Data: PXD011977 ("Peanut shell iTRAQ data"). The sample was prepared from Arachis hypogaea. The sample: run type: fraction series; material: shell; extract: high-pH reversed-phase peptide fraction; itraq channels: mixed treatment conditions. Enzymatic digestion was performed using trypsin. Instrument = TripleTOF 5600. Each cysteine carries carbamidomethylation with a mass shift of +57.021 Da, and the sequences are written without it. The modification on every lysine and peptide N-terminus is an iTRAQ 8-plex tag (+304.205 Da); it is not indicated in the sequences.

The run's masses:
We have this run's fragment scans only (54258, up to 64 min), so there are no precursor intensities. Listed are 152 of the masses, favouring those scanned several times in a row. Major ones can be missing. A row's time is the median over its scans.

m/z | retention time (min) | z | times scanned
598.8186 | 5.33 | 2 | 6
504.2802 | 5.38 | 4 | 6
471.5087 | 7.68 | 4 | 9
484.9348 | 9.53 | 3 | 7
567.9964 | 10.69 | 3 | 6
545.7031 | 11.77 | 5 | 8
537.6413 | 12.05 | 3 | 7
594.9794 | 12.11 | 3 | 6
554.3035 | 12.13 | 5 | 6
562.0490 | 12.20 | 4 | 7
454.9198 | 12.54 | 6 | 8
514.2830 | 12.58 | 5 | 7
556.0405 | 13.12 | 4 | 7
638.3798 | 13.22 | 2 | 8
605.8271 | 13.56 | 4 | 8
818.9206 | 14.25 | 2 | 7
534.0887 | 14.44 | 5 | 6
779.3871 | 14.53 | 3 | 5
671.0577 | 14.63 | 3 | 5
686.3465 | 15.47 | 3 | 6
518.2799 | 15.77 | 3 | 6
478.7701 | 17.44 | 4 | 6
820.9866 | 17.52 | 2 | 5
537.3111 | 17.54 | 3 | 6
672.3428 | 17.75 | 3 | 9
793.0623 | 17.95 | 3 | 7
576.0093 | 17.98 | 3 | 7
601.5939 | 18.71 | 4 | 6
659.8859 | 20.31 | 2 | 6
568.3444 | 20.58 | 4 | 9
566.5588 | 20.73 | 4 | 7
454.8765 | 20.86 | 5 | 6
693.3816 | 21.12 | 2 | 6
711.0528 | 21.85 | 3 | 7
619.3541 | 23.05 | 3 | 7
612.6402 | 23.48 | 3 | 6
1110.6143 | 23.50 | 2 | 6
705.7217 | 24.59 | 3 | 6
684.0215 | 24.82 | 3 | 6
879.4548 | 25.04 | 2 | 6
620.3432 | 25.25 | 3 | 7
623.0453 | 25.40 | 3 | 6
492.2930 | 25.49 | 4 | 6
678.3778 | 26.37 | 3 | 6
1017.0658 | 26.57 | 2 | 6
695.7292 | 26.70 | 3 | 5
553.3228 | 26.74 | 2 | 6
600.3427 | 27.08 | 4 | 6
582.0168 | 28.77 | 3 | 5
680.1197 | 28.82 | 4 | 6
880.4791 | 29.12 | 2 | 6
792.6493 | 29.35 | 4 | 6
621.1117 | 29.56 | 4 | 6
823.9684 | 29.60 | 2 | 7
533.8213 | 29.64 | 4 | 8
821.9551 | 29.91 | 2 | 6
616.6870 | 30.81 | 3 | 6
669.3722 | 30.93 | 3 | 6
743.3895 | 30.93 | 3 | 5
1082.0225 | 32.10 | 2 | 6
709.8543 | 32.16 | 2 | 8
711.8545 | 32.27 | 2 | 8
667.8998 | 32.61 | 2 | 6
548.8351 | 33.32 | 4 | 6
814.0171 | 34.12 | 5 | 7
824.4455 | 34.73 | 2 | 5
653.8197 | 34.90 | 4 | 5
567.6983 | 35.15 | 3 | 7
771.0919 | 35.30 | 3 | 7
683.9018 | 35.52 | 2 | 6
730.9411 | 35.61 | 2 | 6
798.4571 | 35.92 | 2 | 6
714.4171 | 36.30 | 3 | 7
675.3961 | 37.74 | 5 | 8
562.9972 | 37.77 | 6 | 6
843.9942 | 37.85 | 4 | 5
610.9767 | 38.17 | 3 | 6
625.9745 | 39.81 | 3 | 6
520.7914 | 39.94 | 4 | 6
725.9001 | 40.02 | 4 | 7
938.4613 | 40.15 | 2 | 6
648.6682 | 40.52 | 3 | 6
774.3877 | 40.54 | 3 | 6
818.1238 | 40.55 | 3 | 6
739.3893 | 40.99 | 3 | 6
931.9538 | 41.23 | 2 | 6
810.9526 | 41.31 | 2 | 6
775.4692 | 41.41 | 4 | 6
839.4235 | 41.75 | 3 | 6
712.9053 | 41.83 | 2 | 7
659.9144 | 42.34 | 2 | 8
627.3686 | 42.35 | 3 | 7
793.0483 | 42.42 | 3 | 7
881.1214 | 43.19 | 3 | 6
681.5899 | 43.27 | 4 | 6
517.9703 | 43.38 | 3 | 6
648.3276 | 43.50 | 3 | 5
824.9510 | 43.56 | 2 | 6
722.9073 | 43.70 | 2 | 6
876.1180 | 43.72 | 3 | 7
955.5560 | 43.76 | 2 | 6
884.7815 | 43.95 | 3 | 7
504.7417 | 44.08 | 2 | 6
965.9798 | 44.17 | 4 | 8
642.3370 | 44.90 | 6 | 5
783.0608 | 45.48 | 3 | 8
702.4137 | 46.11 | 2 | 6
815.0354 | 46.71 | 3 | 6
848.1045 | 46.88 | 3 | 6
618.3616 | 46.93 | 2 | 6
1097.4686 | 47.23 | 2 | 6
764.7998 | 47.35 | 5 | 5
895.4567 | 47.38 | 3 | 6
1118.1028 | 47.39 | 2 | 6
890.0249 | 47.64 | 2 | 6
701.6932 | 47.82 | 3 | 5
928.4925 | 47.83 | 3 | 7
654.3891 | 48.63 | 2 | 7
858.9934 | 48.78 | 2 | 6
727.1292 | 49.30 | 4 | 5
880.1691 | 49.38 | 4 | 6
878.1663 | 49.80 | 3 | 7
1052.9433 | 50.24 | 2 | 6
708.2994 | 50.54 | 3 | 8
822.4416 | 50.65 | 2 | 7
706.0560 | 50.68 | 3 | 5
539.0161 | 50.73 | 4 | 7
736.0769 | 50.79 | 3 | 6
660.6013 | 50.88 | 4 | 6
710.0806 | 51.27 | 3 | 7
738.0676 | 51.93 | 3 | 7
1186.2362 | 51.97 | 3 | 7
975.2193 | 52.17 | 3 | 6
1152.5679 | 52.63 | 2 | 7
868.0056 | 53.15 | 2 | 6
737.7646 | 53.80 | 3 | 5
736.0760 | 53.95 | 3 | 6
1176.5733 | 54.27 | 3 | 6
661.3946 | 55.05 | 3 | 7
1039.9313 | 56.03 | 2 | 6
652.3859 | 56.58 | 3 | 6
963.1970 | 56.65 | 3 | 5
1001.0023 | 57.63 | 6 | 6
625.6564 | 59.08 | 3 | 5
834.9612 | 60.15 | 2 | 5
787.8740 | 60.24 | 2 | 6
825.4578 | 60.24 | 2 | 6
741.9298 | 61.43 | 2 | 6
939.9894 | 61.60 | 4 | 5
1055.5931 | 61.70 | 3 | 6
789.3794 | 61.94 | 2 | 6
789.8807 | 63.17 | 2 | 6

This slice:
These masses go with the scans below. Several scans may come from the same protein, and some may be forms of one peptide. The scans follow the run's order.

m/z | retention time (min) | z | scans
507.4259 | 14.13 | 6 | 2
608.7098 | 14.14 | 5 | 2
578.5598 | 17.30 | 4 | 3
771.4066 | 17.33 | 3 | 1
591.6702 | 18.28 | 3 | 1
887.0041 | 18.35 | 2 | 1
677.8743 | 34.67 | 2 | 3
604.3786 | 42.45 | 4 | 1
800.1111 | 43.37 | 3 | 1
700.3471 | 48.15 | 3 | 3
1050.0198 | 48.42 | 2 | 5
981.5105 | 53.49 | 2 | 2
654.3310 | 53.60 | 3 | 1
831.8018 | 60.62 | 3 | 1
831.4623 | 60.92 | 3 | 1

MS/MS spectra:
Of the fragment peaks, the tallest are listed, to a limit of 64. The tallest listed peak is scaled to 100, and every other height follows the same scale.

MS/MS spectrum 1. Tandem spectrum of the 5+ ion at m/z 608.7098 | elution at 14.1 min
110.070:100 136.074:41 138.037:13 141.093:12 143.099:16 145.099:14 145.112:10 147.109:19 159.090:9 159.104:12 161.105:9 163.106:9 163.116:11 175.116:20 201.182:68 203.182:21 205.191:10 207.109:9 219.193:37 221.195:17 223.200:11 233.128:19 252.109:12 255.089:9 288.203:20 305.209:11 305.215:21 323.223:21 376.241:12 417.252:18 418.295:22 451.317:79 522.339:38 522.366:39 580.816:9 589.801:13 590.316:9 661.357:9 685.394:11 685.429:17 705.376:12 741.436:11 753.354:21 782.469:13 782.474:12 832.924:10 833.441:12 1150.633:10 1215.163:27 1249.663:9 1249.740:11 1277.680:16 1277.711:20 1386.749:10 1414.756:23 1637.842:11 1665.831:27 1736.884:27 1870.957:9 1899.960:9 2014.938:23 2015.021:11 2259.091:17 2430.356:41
Match: ERDIMQTVHHNAYDQDPYAK
Assignment confidence: 0.99
Also possible: -
From: Protein argonaute (Ahy_B05g075715, A0A444Z1W0)
Assignments:
* 110.07 = imm(H)
* 451.32 = y1
* 136.07 = imm(Y)
* 522.37 = y2
* 1736.88 = b12
* 1665.83 = b11
* 1414.76 = b9
* 2014.94 = b14
* 753.35 = b16+++
* 685.43 = y3
* 1277.68 = b8
* 589.80 = b7++
* 782.47 = y4
* 833.44 = b11++
* 705.38 = b3
* 1637.84 = a11
* 305.21 = intact tag
* 1386.75 = a9
* 580.82 = b7-H2O++
* 1899.96 = b13

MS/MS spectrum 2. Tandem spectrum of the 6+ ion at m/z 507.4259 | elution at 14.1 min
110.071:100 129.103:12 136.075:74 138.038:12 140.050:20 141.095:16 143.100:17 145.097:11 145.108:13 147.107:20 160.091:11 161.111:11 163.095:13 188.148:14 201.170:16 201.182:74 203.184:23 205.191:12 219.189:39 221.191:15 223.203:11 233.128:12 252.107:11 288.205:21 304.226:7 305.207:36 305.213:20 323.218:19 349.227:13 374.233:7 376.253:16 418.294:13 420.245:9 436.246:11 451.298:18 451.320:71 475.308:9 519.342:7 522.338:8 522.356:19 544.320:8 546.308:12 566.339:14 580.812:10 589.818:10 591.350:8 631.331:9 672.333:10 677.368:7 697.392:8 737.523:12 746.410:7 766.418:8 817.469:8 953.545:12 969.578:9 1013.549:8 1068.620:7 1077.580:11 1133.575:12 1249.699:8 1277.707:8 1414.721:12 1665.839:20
The same neutral mass as scan 1, at another charge and at about the same time. Shared peaks include scan 1's b8, b11, y1 and y2.
Match: ERDIMQTVHHNAYDQDPYAK
Assignment confidence: 0.90
Also possible: -
From: Protein argonaute (Ahy_B05g075715, A0A444Z1W0)
Assignments:
* 110.07 = imm(H)
* 136.08 = imm(Y)
* 451.32 = y1
* 305.21 = intact tag
* 1665.84 = b11
* 522.36 = y2
* 1414.72 = b9
* 1077.58 = b6
* 672.33 = b14+++
* 589.82 = b7++
* 580.81 = b7-H2O++
* 1277.71 = b8
* 1249.70 = a8

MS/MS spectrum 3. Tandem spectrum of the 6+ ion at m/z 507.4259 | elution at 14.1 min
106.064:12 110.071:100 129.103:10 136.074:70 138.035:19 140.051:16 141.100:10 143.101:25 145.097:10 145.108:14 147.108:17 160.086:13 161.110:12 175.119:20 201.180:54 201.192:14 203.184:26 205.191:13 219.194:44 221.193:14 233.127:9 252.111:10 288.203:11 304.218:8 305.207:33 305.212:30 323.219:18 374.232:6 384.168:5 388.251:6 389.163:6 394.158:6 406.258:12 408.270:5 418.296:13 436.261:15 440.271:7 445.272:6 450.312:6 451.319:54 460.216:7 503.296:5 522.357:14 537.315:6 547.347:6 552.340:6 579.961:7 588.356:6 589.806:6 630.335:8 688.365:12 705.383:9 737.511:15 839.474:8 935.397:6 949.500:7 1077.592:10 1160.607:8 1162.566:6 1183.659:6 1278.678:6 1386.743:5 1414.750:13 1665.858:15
The same precursor as scan 2 and at about the same time. Recurring here: scan 2's b7++, b9, b11, y1 and y2.
Match: ERDIMQTVHHNAYDQDPYAK
Assignment confidence: 0.90
Also possible: -
From: Protein argonaute (Ahy_B05g075715, A0A444Z1W0)
Assignments:
* 110.07 = imm(H)
* 136.07 = imm(Y)
* 451.32 = y1
* 305.21 = intact tag
* 1665.86 = b11
* 522.36 = y2
* 1414.75 = b9
* 406.26 = a1
* 688.37 = b3-NH3
* 705.38 = b3
* 1160.61 = b7-H2O
* 630.34 = b8-H2O++
* 949.50 = b5
* 589.81 = b7++
* 1386.74 = a9

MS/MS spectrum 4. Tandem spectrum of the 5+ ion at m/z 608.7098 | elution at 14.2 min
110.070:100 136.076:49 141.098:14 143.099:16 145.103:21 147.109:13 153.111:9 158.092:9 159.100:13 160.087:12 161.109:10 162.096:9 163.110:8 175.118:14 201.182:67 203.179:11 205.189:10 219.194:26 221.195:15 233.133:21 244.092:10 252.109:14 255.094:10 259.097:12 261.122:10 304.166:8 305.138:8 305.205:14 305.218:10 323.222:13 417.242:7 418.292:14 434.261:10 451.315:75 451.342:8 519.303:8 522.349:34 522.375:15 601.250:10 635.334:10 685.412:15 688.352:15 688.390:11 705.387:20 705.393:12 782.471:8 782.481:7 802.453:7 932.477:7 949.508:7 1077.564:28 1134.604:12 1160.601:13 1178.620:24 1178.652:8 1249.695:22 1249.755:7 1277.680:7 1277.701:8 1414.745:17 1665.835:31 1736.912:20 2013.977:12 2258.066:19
The same precursor as scan 1 and at about the same time. Recurring here: scan 1's b3, b8, b9, b11, b12, y1 and y4.
Match: ERDIMQTVHHNAYDQDPYAK
Assignment confidence: 0.99
Also possible: -
From: Protein argonaute (Ahy_B05g075715, A0A444Z1W0)
Assignments:
* 110.07 = imm(H)
* 451.32 = y1
* 136.08 = imm(Y)
* 522.35 = y2
* 1665.84 = b11
* 1077.56 = b6
* 1178.62 = b7
* 1249.70 = a8
* 705.39 = b3
* 1736.91 = b12
* 2258.07 = b16
* 1414.75 = b9
* 685.41 = y3
* 688.35 = b3-NH3
* 252.11 = int HN
* 1160.60 = b7-H2O
* 261.12 = int PY
* 434.26 = b1
* 244.09 = int DQ
* 782.47 = y4
* 949.51 = b5
* 932.48 = b5-NH3
* 1277.68 = b8

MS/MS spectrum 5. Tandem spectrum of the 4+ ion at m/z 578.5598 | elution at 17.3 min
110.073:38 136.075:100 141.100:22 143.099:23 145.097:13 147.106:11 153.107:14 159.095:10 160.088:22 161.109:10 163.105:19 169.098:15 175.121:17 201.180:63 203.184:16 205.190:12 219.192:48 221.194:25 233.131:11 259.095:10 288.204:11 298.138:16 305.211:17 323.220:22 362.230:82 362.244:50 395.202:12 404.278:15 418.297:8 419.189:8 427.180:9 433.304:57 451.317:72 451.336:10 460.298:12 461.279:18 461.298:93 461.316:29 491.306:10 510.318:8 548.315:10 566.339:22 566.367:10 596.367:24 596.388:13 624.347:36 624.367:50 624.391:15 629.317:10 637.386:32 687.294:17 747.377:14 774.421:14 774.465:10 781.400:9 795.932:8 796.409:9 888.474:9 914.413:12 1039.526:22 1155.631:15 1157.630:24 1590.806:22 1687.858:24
Match: GVYPPAEEYINHADK
Assignment confidence: 0.99
Also possible: -
From: Coatomer subunit beta' (Ahy_B09g094791, A0A444XC74)
Assignments:
* 136.08 = imm(Y)
* 461.30 = b2
* 362.23 = b1
* 451.32 = y1
* 433.30 = a2
* 624.37 = b3
* 110.07 = imm(H)
* 637.39 = y3
* 1687.86 = y12
* 596.37 = a3
* 141.10 = int PA-CO
* 1590.81 = y11
* 566.34 = y2
* 687.29 = int PPAEEY
* 305.21 = intact tag
* 298.14 = int PAE
* 169.10 = int PA
* 747.38 = y10++
* 888.47 = y5
* 427.18 = int PAEE

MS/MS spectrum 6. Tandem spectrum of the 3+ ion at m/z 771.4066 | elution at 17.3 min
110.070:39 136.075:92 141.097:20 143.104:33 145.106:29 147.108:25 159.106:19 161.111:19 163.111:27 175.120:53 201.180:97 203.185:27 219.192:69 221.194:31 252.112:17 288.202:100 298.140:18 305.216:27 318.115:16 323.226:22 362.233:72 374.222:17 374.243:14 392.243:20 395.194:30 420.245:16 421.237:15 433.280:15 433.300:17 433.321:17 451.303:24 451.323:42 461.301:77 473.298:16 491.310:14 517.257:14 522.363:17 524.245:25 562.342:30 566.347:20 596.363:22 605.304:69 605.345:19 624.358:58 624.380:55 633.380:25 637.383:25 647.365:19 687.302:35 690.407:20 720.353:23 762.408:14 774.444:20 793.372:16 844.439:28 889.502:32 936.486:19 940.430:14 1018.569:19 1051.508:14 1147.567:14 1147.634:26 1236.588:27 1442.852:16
Match: GVYPPAEEYINHADK with an M+1 precursor
Assignment confidence: 0.85
Also possible: GVYPPAEEYIN(deam)HADK (0.10)
Deamidation and a 13C precursor both add about 1 Da.
From: Coatomer subunit beta' (Ahy_B09g094791, A0A444XC74)
Assignments, assuming the first:
* 136.08 = imm(Y)
* 461.30 = b2
* 362.23 = b1
* 624.36 = b3
* 451.32 = y1
* 110.07 = imm(H)
* 687.30 = int PPAEEY
* 889.50 = b6
* 395.19 = int PPAE
* 844.44 = y12++
* 637.38 = y3
* 596.36 = a3
* 566.35 = y2
* 774.44 = y4
* 1018.57 = b7
* 298.14 = int PAE
* 433.30 = a2

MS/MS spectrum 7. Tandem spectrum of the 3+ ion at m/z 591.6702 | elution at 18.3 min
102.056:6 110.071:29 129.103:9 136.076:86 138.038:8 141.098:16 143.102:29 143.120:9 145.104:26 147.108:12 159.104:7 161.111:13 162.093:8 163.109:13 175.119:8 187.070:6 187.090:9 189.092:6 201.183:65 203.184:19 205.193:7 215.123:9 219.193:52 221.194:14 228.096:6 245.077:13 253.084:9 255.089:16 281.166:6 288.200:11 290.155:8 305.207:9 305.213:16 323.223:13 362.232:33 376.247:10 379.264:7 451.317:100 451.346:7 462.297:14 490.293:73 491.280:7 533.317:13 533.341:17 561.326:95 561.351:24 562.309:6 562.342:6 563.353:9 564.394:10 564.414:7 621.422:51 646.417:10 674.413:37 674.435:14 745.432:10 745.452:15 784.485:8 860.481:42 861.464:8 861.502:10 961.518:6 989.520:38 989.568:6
Match: GQALADEYGIK
Assignment confidence: 0.99
Also possible: -
From: Ras-related protein (Ahy_B06g082010, A0A444YMM6)
Assignments:
* 451.32 = y1
* 561.33 = b3
* 136.08 = imm(Y)
* 490.29 = b2
* 621.42 = y3
* 860.48 = b6
* 989.52 = b7
* 674.41 = b4
* 362.23 = b1
* 533.34 = a3
* 305.21 = intact tag
* 745.45 = b5
* 462.30 = a2
* 245.08 = int DE
* 564.39 = y2
* 646.42 = a4
* 784.49 = y4
* 187.07 = int AD
* 961.52 = a7
* 102.06 = imm(E)

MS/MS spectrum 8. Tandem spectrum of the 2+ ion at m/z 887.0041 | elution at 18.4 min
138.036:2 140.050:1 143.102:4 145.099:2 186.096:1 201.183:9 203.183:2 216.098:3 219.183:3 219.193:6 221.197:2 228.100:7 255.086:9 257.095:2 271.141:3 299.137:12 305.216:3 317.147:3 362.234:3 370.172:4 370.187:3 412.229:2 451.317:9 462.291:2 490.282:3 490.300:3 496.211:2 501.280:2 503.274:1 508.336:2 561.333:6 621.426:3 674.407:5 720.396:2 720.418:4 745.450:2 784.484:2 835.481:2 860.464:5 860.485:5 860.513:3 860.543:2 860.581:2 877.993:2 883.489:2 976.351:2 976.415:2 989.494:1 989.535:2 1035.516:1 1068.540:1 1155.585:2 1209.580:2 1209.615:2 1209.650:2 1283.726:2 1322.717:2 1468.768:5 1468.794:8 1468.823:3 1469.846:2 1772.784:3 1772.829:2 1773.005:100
The same neutral mass as scan 7, in a different charge state and at about the same time. Recurring here: scan 7's b3, b4, b5, b6, b7, y1, y3 and y4.
Match: GQALADEYGIK
Assignment confidence: 0.99
Also possible: -
From: Ras-related protein (Ahy_B06g082010, A0A444YMM6)
Assignments:
* 1773.01 = precursor
* 451.32 = y1
* 561.33 = b3
* 674.41 = b4
* 860.49 = b6
* 490.30 = b2
* 362.23 = b1
* 621.43 = y3
* 305.22 = intact tag
* 745.45 = b5
* 989.54 = b7
* 877.99 = precursor-H2O++
* 784.48 = y4
* 1209.62 = b9
* 1283.73 = y9
* 462.29 = a2

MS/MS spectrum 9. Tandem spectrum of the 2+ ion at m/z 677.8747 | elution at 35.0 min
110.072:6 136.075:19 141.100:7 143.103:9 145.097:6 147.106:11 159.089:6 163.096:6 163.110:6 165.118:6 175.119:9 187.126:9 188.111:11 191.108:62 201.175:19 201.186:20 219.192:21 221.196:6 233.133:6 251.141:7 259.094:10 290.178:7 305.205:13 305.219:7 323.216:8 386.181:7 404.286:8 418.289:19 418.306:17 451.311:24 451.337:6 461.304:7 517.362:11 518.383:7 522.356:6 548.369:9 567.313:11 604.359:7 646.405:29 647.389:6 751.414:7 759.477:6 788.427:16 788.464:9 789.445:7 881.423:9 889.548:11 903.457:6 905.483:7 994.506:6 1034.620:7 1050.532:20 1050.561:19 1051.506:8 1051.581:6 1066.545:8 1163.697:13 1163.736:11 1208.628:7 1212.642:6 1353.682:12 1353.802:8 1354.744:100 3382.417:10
Match: FDLAMQLGR
Assignment confidence: 0.90
Also possible: -
From: Coatomer subunit beta' (Ahy_B09g094791, A0A444XC74)
Assignments:
* 1354.74 = precursor
* 567.31 = b2
* 175.12 = y1
* 903.46 = y8

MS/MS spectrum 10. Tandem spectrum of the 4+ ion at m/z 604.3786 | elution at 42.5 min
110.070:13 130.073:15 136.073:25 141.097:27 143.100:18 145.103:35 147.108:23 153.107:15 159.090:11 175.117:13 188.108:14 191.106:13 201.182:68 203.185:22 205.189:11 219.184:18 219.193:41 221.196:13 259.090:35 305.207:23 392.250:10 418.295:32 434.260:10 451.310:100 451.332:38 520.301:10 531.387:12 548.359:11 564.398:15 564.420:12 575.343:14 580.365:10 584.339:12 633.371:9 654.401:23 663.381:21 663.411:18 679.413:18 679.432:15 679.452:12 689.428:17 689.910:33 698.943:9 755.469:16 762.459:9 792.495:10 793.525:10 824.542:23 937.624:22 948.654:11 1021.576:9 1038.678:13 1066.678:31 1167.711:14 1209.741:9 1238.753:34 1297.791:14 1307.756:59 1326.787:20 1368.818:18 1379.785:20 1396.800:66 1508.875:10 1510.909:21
Match: SKLETASALLLDLK
Assignment confidence: 0.99
Also possible: -
From: Protein WEAK CHLOROPLAST MOVEMENT UNDER BLUE LIGHT 1 (Ahy_A08g037902, A0A445BS41)
Assignments:
* 451.31 = y1
* 1396.80 = b8
* 1307.76 = b7-H2O
* 1238.75 = b6
* 689.91 = b8-H2O++
* 1066.68 = b4
* 654.40 = b7-H2O++
* 824.54 = b2
* 937.62 = b3
* 1379.79 = b8-NH3
* 663.41 = b7++
* 1368.82 = a8
* 755.47 = b9++
* 564.40 = y2
* 679.43 = y3
* 1167.71 = b5
* 1038.68 = a4
* 580.37 = y8-NH3++
* 392.25 = b1

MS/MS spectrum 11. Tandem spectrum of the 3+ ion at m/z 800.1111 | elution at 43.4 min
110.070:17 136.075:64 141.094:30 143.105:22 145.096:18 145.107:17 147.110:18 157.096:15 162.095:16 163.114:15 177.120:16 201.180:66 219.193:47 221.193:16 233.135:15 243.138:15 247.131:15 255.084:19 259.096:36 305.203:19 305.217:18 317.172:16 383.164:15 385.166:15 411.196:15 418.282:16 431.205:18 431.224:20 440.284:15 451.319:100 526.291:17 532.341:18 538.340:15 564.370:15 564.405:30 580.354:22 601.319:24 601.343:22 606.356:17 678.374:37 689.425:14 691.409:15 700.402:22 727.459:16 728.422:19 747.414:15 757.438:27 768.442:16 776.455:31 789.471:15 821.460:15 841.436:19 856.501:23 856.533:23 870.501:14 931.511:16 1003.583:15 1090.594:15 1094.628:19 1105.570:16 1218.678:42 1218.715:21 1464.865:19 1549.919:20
Match: NLPAGVLSYSSFEYLK with an M+2 precursor
Assignment confidence: 0.99
Also possible: -
From: Protein MITOFERRINLIKE 1 (Ahy_A05g021873, A0A445CYS8)
Assignments:
* 451.32 = y1
* 136.08 = imm(Y)
* 564.41 = y2
* 757.44 = b5
* 856.53 = b6
* 856.50 = y4
* 532.34 = b2
* 727.46 = y3
* 1090.59 = y6
* 1003.58 = y5

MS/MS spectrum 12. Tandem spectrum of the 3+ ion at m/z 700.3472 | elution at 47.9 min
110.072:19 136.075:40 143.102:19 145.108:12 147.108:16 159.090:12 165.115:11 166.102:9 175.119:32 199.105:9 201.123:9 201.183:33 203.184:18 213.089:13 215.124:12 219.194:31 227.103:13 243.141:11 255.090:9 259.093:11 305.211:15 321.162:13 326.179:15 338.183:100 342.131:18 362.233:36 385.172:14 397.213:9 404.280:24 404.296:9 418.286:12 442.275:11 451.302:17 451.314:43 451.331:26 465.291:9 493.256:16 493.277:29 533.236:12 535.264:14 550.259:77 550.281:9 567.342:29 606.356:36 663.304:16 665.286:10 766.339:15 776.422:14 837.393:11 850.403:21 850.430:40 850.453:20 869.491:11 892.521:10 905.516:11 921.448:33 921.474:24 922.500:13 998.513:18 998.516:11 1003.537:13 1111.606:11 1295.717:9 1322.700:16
Match: GMIEDALEVATDPDYR
Assignment confidence: 0.99
Also possible: -
From: Coatomer subunit beta' (Ahy_B09g094791, A0A444XC74)
Assignments:
* 338.18 = y2
* 550.26 = y4
* 850.43 = b5
* 136.08 = imm(Y)
* 606.36 = b3
* 362.23 = b1
* 175.12 = y1
* 493.28 = b2
* 921.47 = b6
* 305.21 = intact tag
* 766.34 = y6
* 385.17 = int ATDP
* 533.24 = y9++
* 665.29 = y5

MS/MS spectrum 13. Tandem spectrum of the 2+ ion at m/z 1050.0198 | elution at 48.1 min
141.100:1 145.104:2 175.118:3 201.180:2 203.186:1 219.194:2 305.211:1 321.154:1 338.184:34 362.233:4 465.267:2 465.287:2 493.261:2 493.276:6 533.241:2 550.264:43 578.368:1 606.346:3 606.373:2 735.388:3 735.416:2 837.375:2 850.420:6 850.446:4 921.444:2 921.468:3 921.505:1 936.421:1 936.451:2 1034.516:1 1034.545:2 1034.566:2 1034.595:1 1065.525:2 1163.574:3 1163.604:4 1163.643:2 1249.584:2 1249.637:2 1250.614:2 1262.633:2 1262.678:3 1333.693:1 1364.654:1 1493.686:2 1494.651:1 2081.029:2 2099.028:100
The same neutral mass as scan 12, at another charge and at about the same time. Recurring here: scan 12's b1, b2, b5, b6, y1, y2, y4 and y9++.
Match: GMIEDALEVATDPDYR
Assignment confidence: 0.99
Also possible: -
From: Coatomer subunit beta' (Ahy_B09g094791, A0A444XC74)
Assignments:
* 2099.03 = precursor
* 550.26 = y4
* 338.18 = y2
* 850.42 = b5
* 493.28 = b2
* 362.23 = b1
* 1163.60 = b8
* 921.47 = b6
* 1262.68 = b9
* 175.12 = y1
* 735.39 = b4
* 465.29 = a2
* 1034.55 = b7
* 533.24 = y9++
* 1493.69 = y13
* 936.45 = y8
* 837.38 = y7
* 1249.58 = y11
* 305.21 = intact tag
* 321.15 = y2-NH3
* 1333.69 = b10
* 1364.65 = y12
* 578.37 = a3

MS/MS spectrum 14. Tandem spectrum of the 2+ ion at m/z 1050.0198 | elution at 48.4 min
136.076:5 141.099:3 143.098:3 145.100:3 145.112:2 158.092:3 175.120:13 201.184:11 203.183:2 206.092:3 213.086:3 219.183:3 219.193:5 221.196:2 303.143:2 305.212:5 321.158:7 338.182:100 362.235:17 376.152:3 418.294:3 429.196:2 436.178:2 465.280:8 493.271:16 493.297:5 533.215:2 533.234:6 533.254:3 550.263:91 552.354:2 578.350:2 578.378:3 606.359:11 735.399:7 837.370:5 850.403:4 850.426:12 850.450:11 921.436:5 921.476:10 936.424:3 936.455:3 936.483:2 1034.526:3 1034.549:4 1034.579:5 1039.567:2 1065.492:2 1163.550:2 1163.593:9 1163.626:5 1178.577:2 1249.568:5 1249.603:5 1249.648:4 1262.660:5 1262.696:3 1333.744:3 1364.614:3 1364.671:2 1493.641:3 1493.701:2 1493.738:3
The same precursor as scan 13 and at about the same time. The peaks in common include that scan's y1, y2, y4, y7, y8, y9++, y11 and y13.
Match: GMIEDALEVATDPDYR
Assignment confidence: 0.99
Also possible: -
From: Coatomer subunit beta' (Ahy_B09g094791, A0A444XC74)
Assignments:
* 338.18 = y2
* 550.26 = y4
* 362.24 = b1
* 493.27 = b2
* 175.12 = y1
* 850.43 = b5
* 606.36 = b3
* 921.48 = b6
* 1163.59 = b8
* 465.28 = a2
* 321.16 = y2-NH3
* 735.40 = b4
* 533.23 = y4-NH3
* 1262.66 = b9
* 1249.60 = y11
* 837.37 = y7
* 136.08 = imm(Y)
* 305.21 = intact tag
* 1034.55 = b7
* 533.25 = y9++
* 213.09 = int DP
* 376.15 = int PDY
* 936.46 = y8
* 1364.61 = y12
* 158.09 = y1-NH3
* 1065.49 = y9
* 1178.58 = y10
* 429.20 = int IEDA
* 436.18 = y3-NH3
* 1493.70 = y13

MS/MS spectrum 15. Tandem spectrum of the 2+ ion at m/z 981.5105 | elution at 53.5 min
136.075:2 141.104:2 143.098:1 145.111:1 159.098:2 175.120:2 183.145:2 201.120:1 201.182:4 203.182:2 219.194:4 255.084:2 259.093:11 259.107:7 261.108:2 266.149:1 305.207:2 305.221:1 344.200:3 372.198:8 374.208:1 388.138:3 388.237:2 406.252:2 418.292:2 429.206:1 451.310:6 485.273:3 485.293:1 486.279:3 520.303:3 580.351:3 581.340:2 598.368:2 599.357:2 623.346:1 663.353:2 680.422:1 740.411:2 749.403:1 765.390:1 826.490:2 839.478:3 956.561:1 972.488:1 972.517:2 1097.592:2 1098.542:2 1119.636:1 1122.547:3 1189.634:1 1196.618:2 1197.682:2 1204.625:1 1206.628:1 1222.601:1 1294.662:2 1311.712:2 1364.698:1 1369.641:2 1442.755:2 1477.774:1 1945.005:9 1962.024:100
Match: TNMNVEEVFFSIAR with an M+1 precursor
Assignment confidence: 0.70
Also possible: none of these (0.30)
From: a variant or close relative of Ras-related protein (Ahy_B06g082010, A0A444YMM6), if the peptide is right
Assignments:
* 520.30 = b2
* 839.48 = y7
* 1122.55 = b7
* 175.12 = y1
* 740.41 = y6
* 1196.62 = y10
* 765.39 = b4
* 972.49 = precursor-NH3++
* 623.35 = a3

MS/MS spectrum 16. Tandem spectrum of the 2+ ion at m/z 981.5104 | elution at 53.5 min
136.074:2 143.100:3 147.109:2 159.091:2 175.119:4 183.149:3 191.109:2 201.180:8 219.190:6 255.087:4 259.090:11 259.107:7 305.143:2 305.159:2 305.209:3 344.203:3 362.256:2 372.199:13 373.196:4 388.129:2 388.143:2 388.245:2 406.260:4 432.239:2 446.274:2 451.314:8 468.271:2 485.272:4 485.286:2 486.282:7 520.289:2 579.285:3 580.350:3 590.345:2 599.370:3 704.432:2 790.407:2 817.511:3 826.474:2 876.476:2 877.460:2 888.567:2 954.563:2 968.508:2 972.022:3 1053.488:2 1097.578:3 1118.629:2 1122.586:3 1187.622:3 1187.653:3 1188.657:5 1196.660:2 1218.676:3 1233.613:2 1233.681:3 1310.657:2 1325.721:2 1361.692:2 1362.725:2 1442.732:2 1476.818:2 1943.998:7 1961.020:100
Match: TNMNVEEVFFSIAR with an M+1 precursor
Assignment confidence: 0.70
Also possible: none of these (0.30)
From: a variant or close relative of Ras-related protein (Ahy_B06g082010, A0A444YMM6), if the peptide is right
Assignments:
* 1961.02 = precursor
* 406.26 = b1
* 175.12 = y1
* 1097.58 = y9
* 972.02 = precursor-H2O++
* 1310.66 = y11
* 446.27 = y4
* 968.51 = y8

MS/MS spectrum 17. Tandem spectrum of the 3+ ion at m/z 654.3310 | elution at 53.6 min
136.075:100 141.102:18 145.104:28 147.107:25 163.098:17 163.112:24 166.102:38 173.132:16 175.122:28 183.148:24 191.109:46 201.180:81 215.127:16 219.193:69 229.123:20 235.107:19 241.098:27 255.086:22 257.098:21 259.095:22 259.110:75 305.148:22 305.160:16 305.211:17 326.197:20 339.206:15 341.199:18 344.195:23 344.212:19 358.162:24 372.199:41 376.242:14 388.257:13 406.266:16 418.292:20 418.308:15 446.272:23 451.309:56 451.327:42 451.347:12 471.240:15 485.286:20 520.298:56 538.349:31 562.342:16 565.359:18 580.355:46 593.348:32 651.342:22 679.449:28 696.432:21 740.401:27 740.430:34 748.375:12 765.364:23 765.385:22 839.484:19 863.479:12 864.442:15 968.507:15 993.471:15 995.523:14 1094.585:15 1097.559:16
Match: TNMNVEEVFFSIAR
Assignment confidence: 0.90
Also possible: -
From: a variant or close relative of Ras-related protein (Ahy_B06g082010, A0A444YMM6)
Assignments:
* 520.30 = b2
* 593.35 = y5
* 175.12 = y1
* 740.40 = y6
* 446.27 = y4
* 651.34 = b3
* 765.39 = b4
* 839.48 = y7
* 305.21 = intact tag
* 406.27 = b1
* 1097.56 = y9
* 215.13 = y4-NH3++
* 968.51 = y8
* 864.44 = b5
* 748.38 = b4-NH3

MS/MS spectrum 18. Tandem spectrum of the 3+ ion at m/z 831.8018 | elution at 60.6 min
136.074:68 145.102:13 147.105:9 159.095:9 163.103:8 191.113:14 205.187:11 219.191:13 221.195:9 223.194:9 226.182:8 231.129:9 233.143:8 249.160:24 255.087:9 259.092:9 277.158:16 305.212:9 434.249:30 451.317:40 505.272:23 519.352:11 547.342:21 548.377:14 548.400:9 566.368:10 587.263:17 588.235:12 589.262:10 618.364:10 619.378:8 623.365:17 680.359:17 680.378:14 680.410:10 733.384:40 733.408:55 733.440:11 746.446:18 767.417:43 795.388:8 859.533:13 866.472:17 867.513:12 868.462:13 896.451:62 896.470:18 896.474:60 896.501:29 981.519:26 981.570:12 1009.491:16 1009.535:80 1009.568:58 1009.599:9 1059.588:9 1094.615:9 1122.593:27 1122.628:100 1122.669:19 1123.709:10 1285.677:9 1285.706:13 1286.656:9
Match: ELADYIIYIIDVSGGDK with an M+1 precursor
Assignment confidence: 0.99
Also possible: -
From: Urease accessory protein G (Ahy_B03g062090, A0A444ZT13)
Assignments:
* 1122.63 = b7
* 1009.54 = b6
* 136.07 = imm(Y)
* 733.41 = b4
* 767.42 = y5
* 451.32 = y1
* 434.25 = b1
* 981.52 = y7
* 547.34 = b2
* 896.47 = b5
* 623.37 = y3
* 866.47 = y6
* 680.38 = y4
* 1285.71 = b8
* 519.35 = a2
* 618.36 = b3
* 1094.62 = y8
* 305.21 = intact tag

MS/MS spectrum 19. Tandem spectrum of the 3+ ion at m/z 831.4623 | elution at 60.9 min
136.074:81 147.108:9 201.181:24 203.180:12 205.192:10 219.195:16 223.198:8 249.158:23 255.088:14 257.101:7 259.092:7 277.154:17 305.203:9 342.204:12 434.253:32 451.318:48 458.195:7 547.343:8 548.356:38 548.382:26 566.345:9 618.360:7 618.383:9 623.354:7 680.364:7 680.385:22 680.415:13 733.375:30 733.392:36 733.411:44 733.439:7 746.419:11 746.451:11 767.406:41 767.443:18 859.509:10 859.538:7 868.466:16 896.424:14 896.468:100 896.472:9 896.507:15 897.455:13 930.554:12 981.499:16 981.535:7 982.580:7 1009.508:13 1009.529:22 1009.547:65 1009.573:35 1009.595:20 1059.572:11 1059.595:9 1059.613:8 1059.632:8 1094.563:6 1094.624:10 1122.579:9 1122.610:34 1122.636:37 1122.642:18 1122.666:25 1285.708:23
Match: ELADYIIYIIDVSGGDK
Assignment confidence: 0.99
Also possible: -
From: Urease accessory protein G (Ahy_B03g062090, A0A444ZT13)
Assignments:
* 896.47 = b5
* 136.07 = imm(Y)
* 1009.55 = b6
* 451.32 = y1
* 733.41 = b4
* 767.41 = y5
* 1122.64 = b7
* 434.25 = b1
* 1285.71 = b8
* 249.16 = int YI-CO
* 680.39 = y4
* 277.15 = int YI
* 981.50 = y7
* 868.47 = a5
* 342.20 = int IID
* 618.38 = b3
* 566.35 = y2
* 547.34 = b2
* 623.35 = y3

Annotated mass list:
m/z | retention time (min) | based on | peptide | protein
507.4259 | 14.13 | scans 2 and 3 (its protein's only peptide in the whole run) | ERDIMQTVHHNAYDQDPYAK | Protein argonaute (A0A444Z1W0) (rests on one peptide)
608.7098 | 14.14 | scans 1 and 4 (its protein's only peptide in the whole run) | ERDIMQTVHHNAYDQDPYAK | Protein argonaute (A0A444Z1W0) (rests on one peptide)
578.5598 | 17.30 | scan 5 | GVYPPAEEYINHADK | Coatomer subunit beta' (A0A444XC74)
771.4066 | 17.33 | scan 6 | GVYPPAEEYINHADK with an M+1 precursor | Coatomer subunit beta' (A0A444XC74)
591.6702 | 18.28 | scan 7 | GQALADEYGIK | Ras-related protein (A0A444YMM6)
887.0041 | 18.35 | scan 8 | GQALADEYGIK | Ras-related protein (A0A444YMM6)
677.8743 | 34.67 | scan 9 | FDLAMQLGR | Coatomer subunit beta' (A0A444XC74)
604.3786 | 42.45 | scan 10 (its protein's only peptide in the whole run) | SKLETASALLLDLK | Protein WEAK CHLOROPLAST MOVEMENT UNDER BLUE LIGHT 1 (A0A445BS41) (rests on one peptide)
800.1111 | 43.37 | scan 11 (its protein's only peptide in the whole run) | NLPAGVLSYSSFEYLK with an M+2 precursor | Protein MITOFERRINLIKE 1 (A0A445CYS8) (rests on one peptide)
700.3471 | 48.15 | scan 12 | GMIEDALEVATDPDYR | Coatomer subunit beta' (A0A444XC74)
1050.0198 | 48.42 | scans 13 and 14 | GMIEDALEVATDPDYR | Coatomer subunit beta' (A0A444XC74)
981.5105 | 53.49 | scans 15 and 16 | TNMNVEEVFFSIAR with an M+1 precursor (uncertain) | a variant or close relative of Ras-related protein (A0A444YMM6), if the peptide is right
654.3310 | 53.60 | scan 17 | TNMNVEEVFFSIAR | a variant or close relative of Ras-related protein (A0A444YMM6)
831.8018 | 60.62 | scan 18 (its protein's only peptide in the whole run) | ELADYIIYIIDVSGGDK with an M+1 precursor | Urease accessory protein G (A0A444ZT13) (rests on one peptide)
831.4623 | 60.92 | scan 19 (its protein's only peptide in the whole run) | ELADYIIYIIDVSGGDK | Urease accessory protein G (A0A444ZT13) (rests on one peptide)

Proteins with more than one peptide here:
- Scans 5, 6, 9, 12, 13 and 14: 3 peptides of Coatomer subunit beta' (Ahy_B09g094791, A0A444XC74). These scans cover residues 667-691 and 854-868 of its 947 residues.
- Scans 7, 8 and 17: 2 peptides of Ras-related protein (Ahy_B06g082010, A0A444YMM6) or of its close relatives. Scans 15 and 16 may belong here too.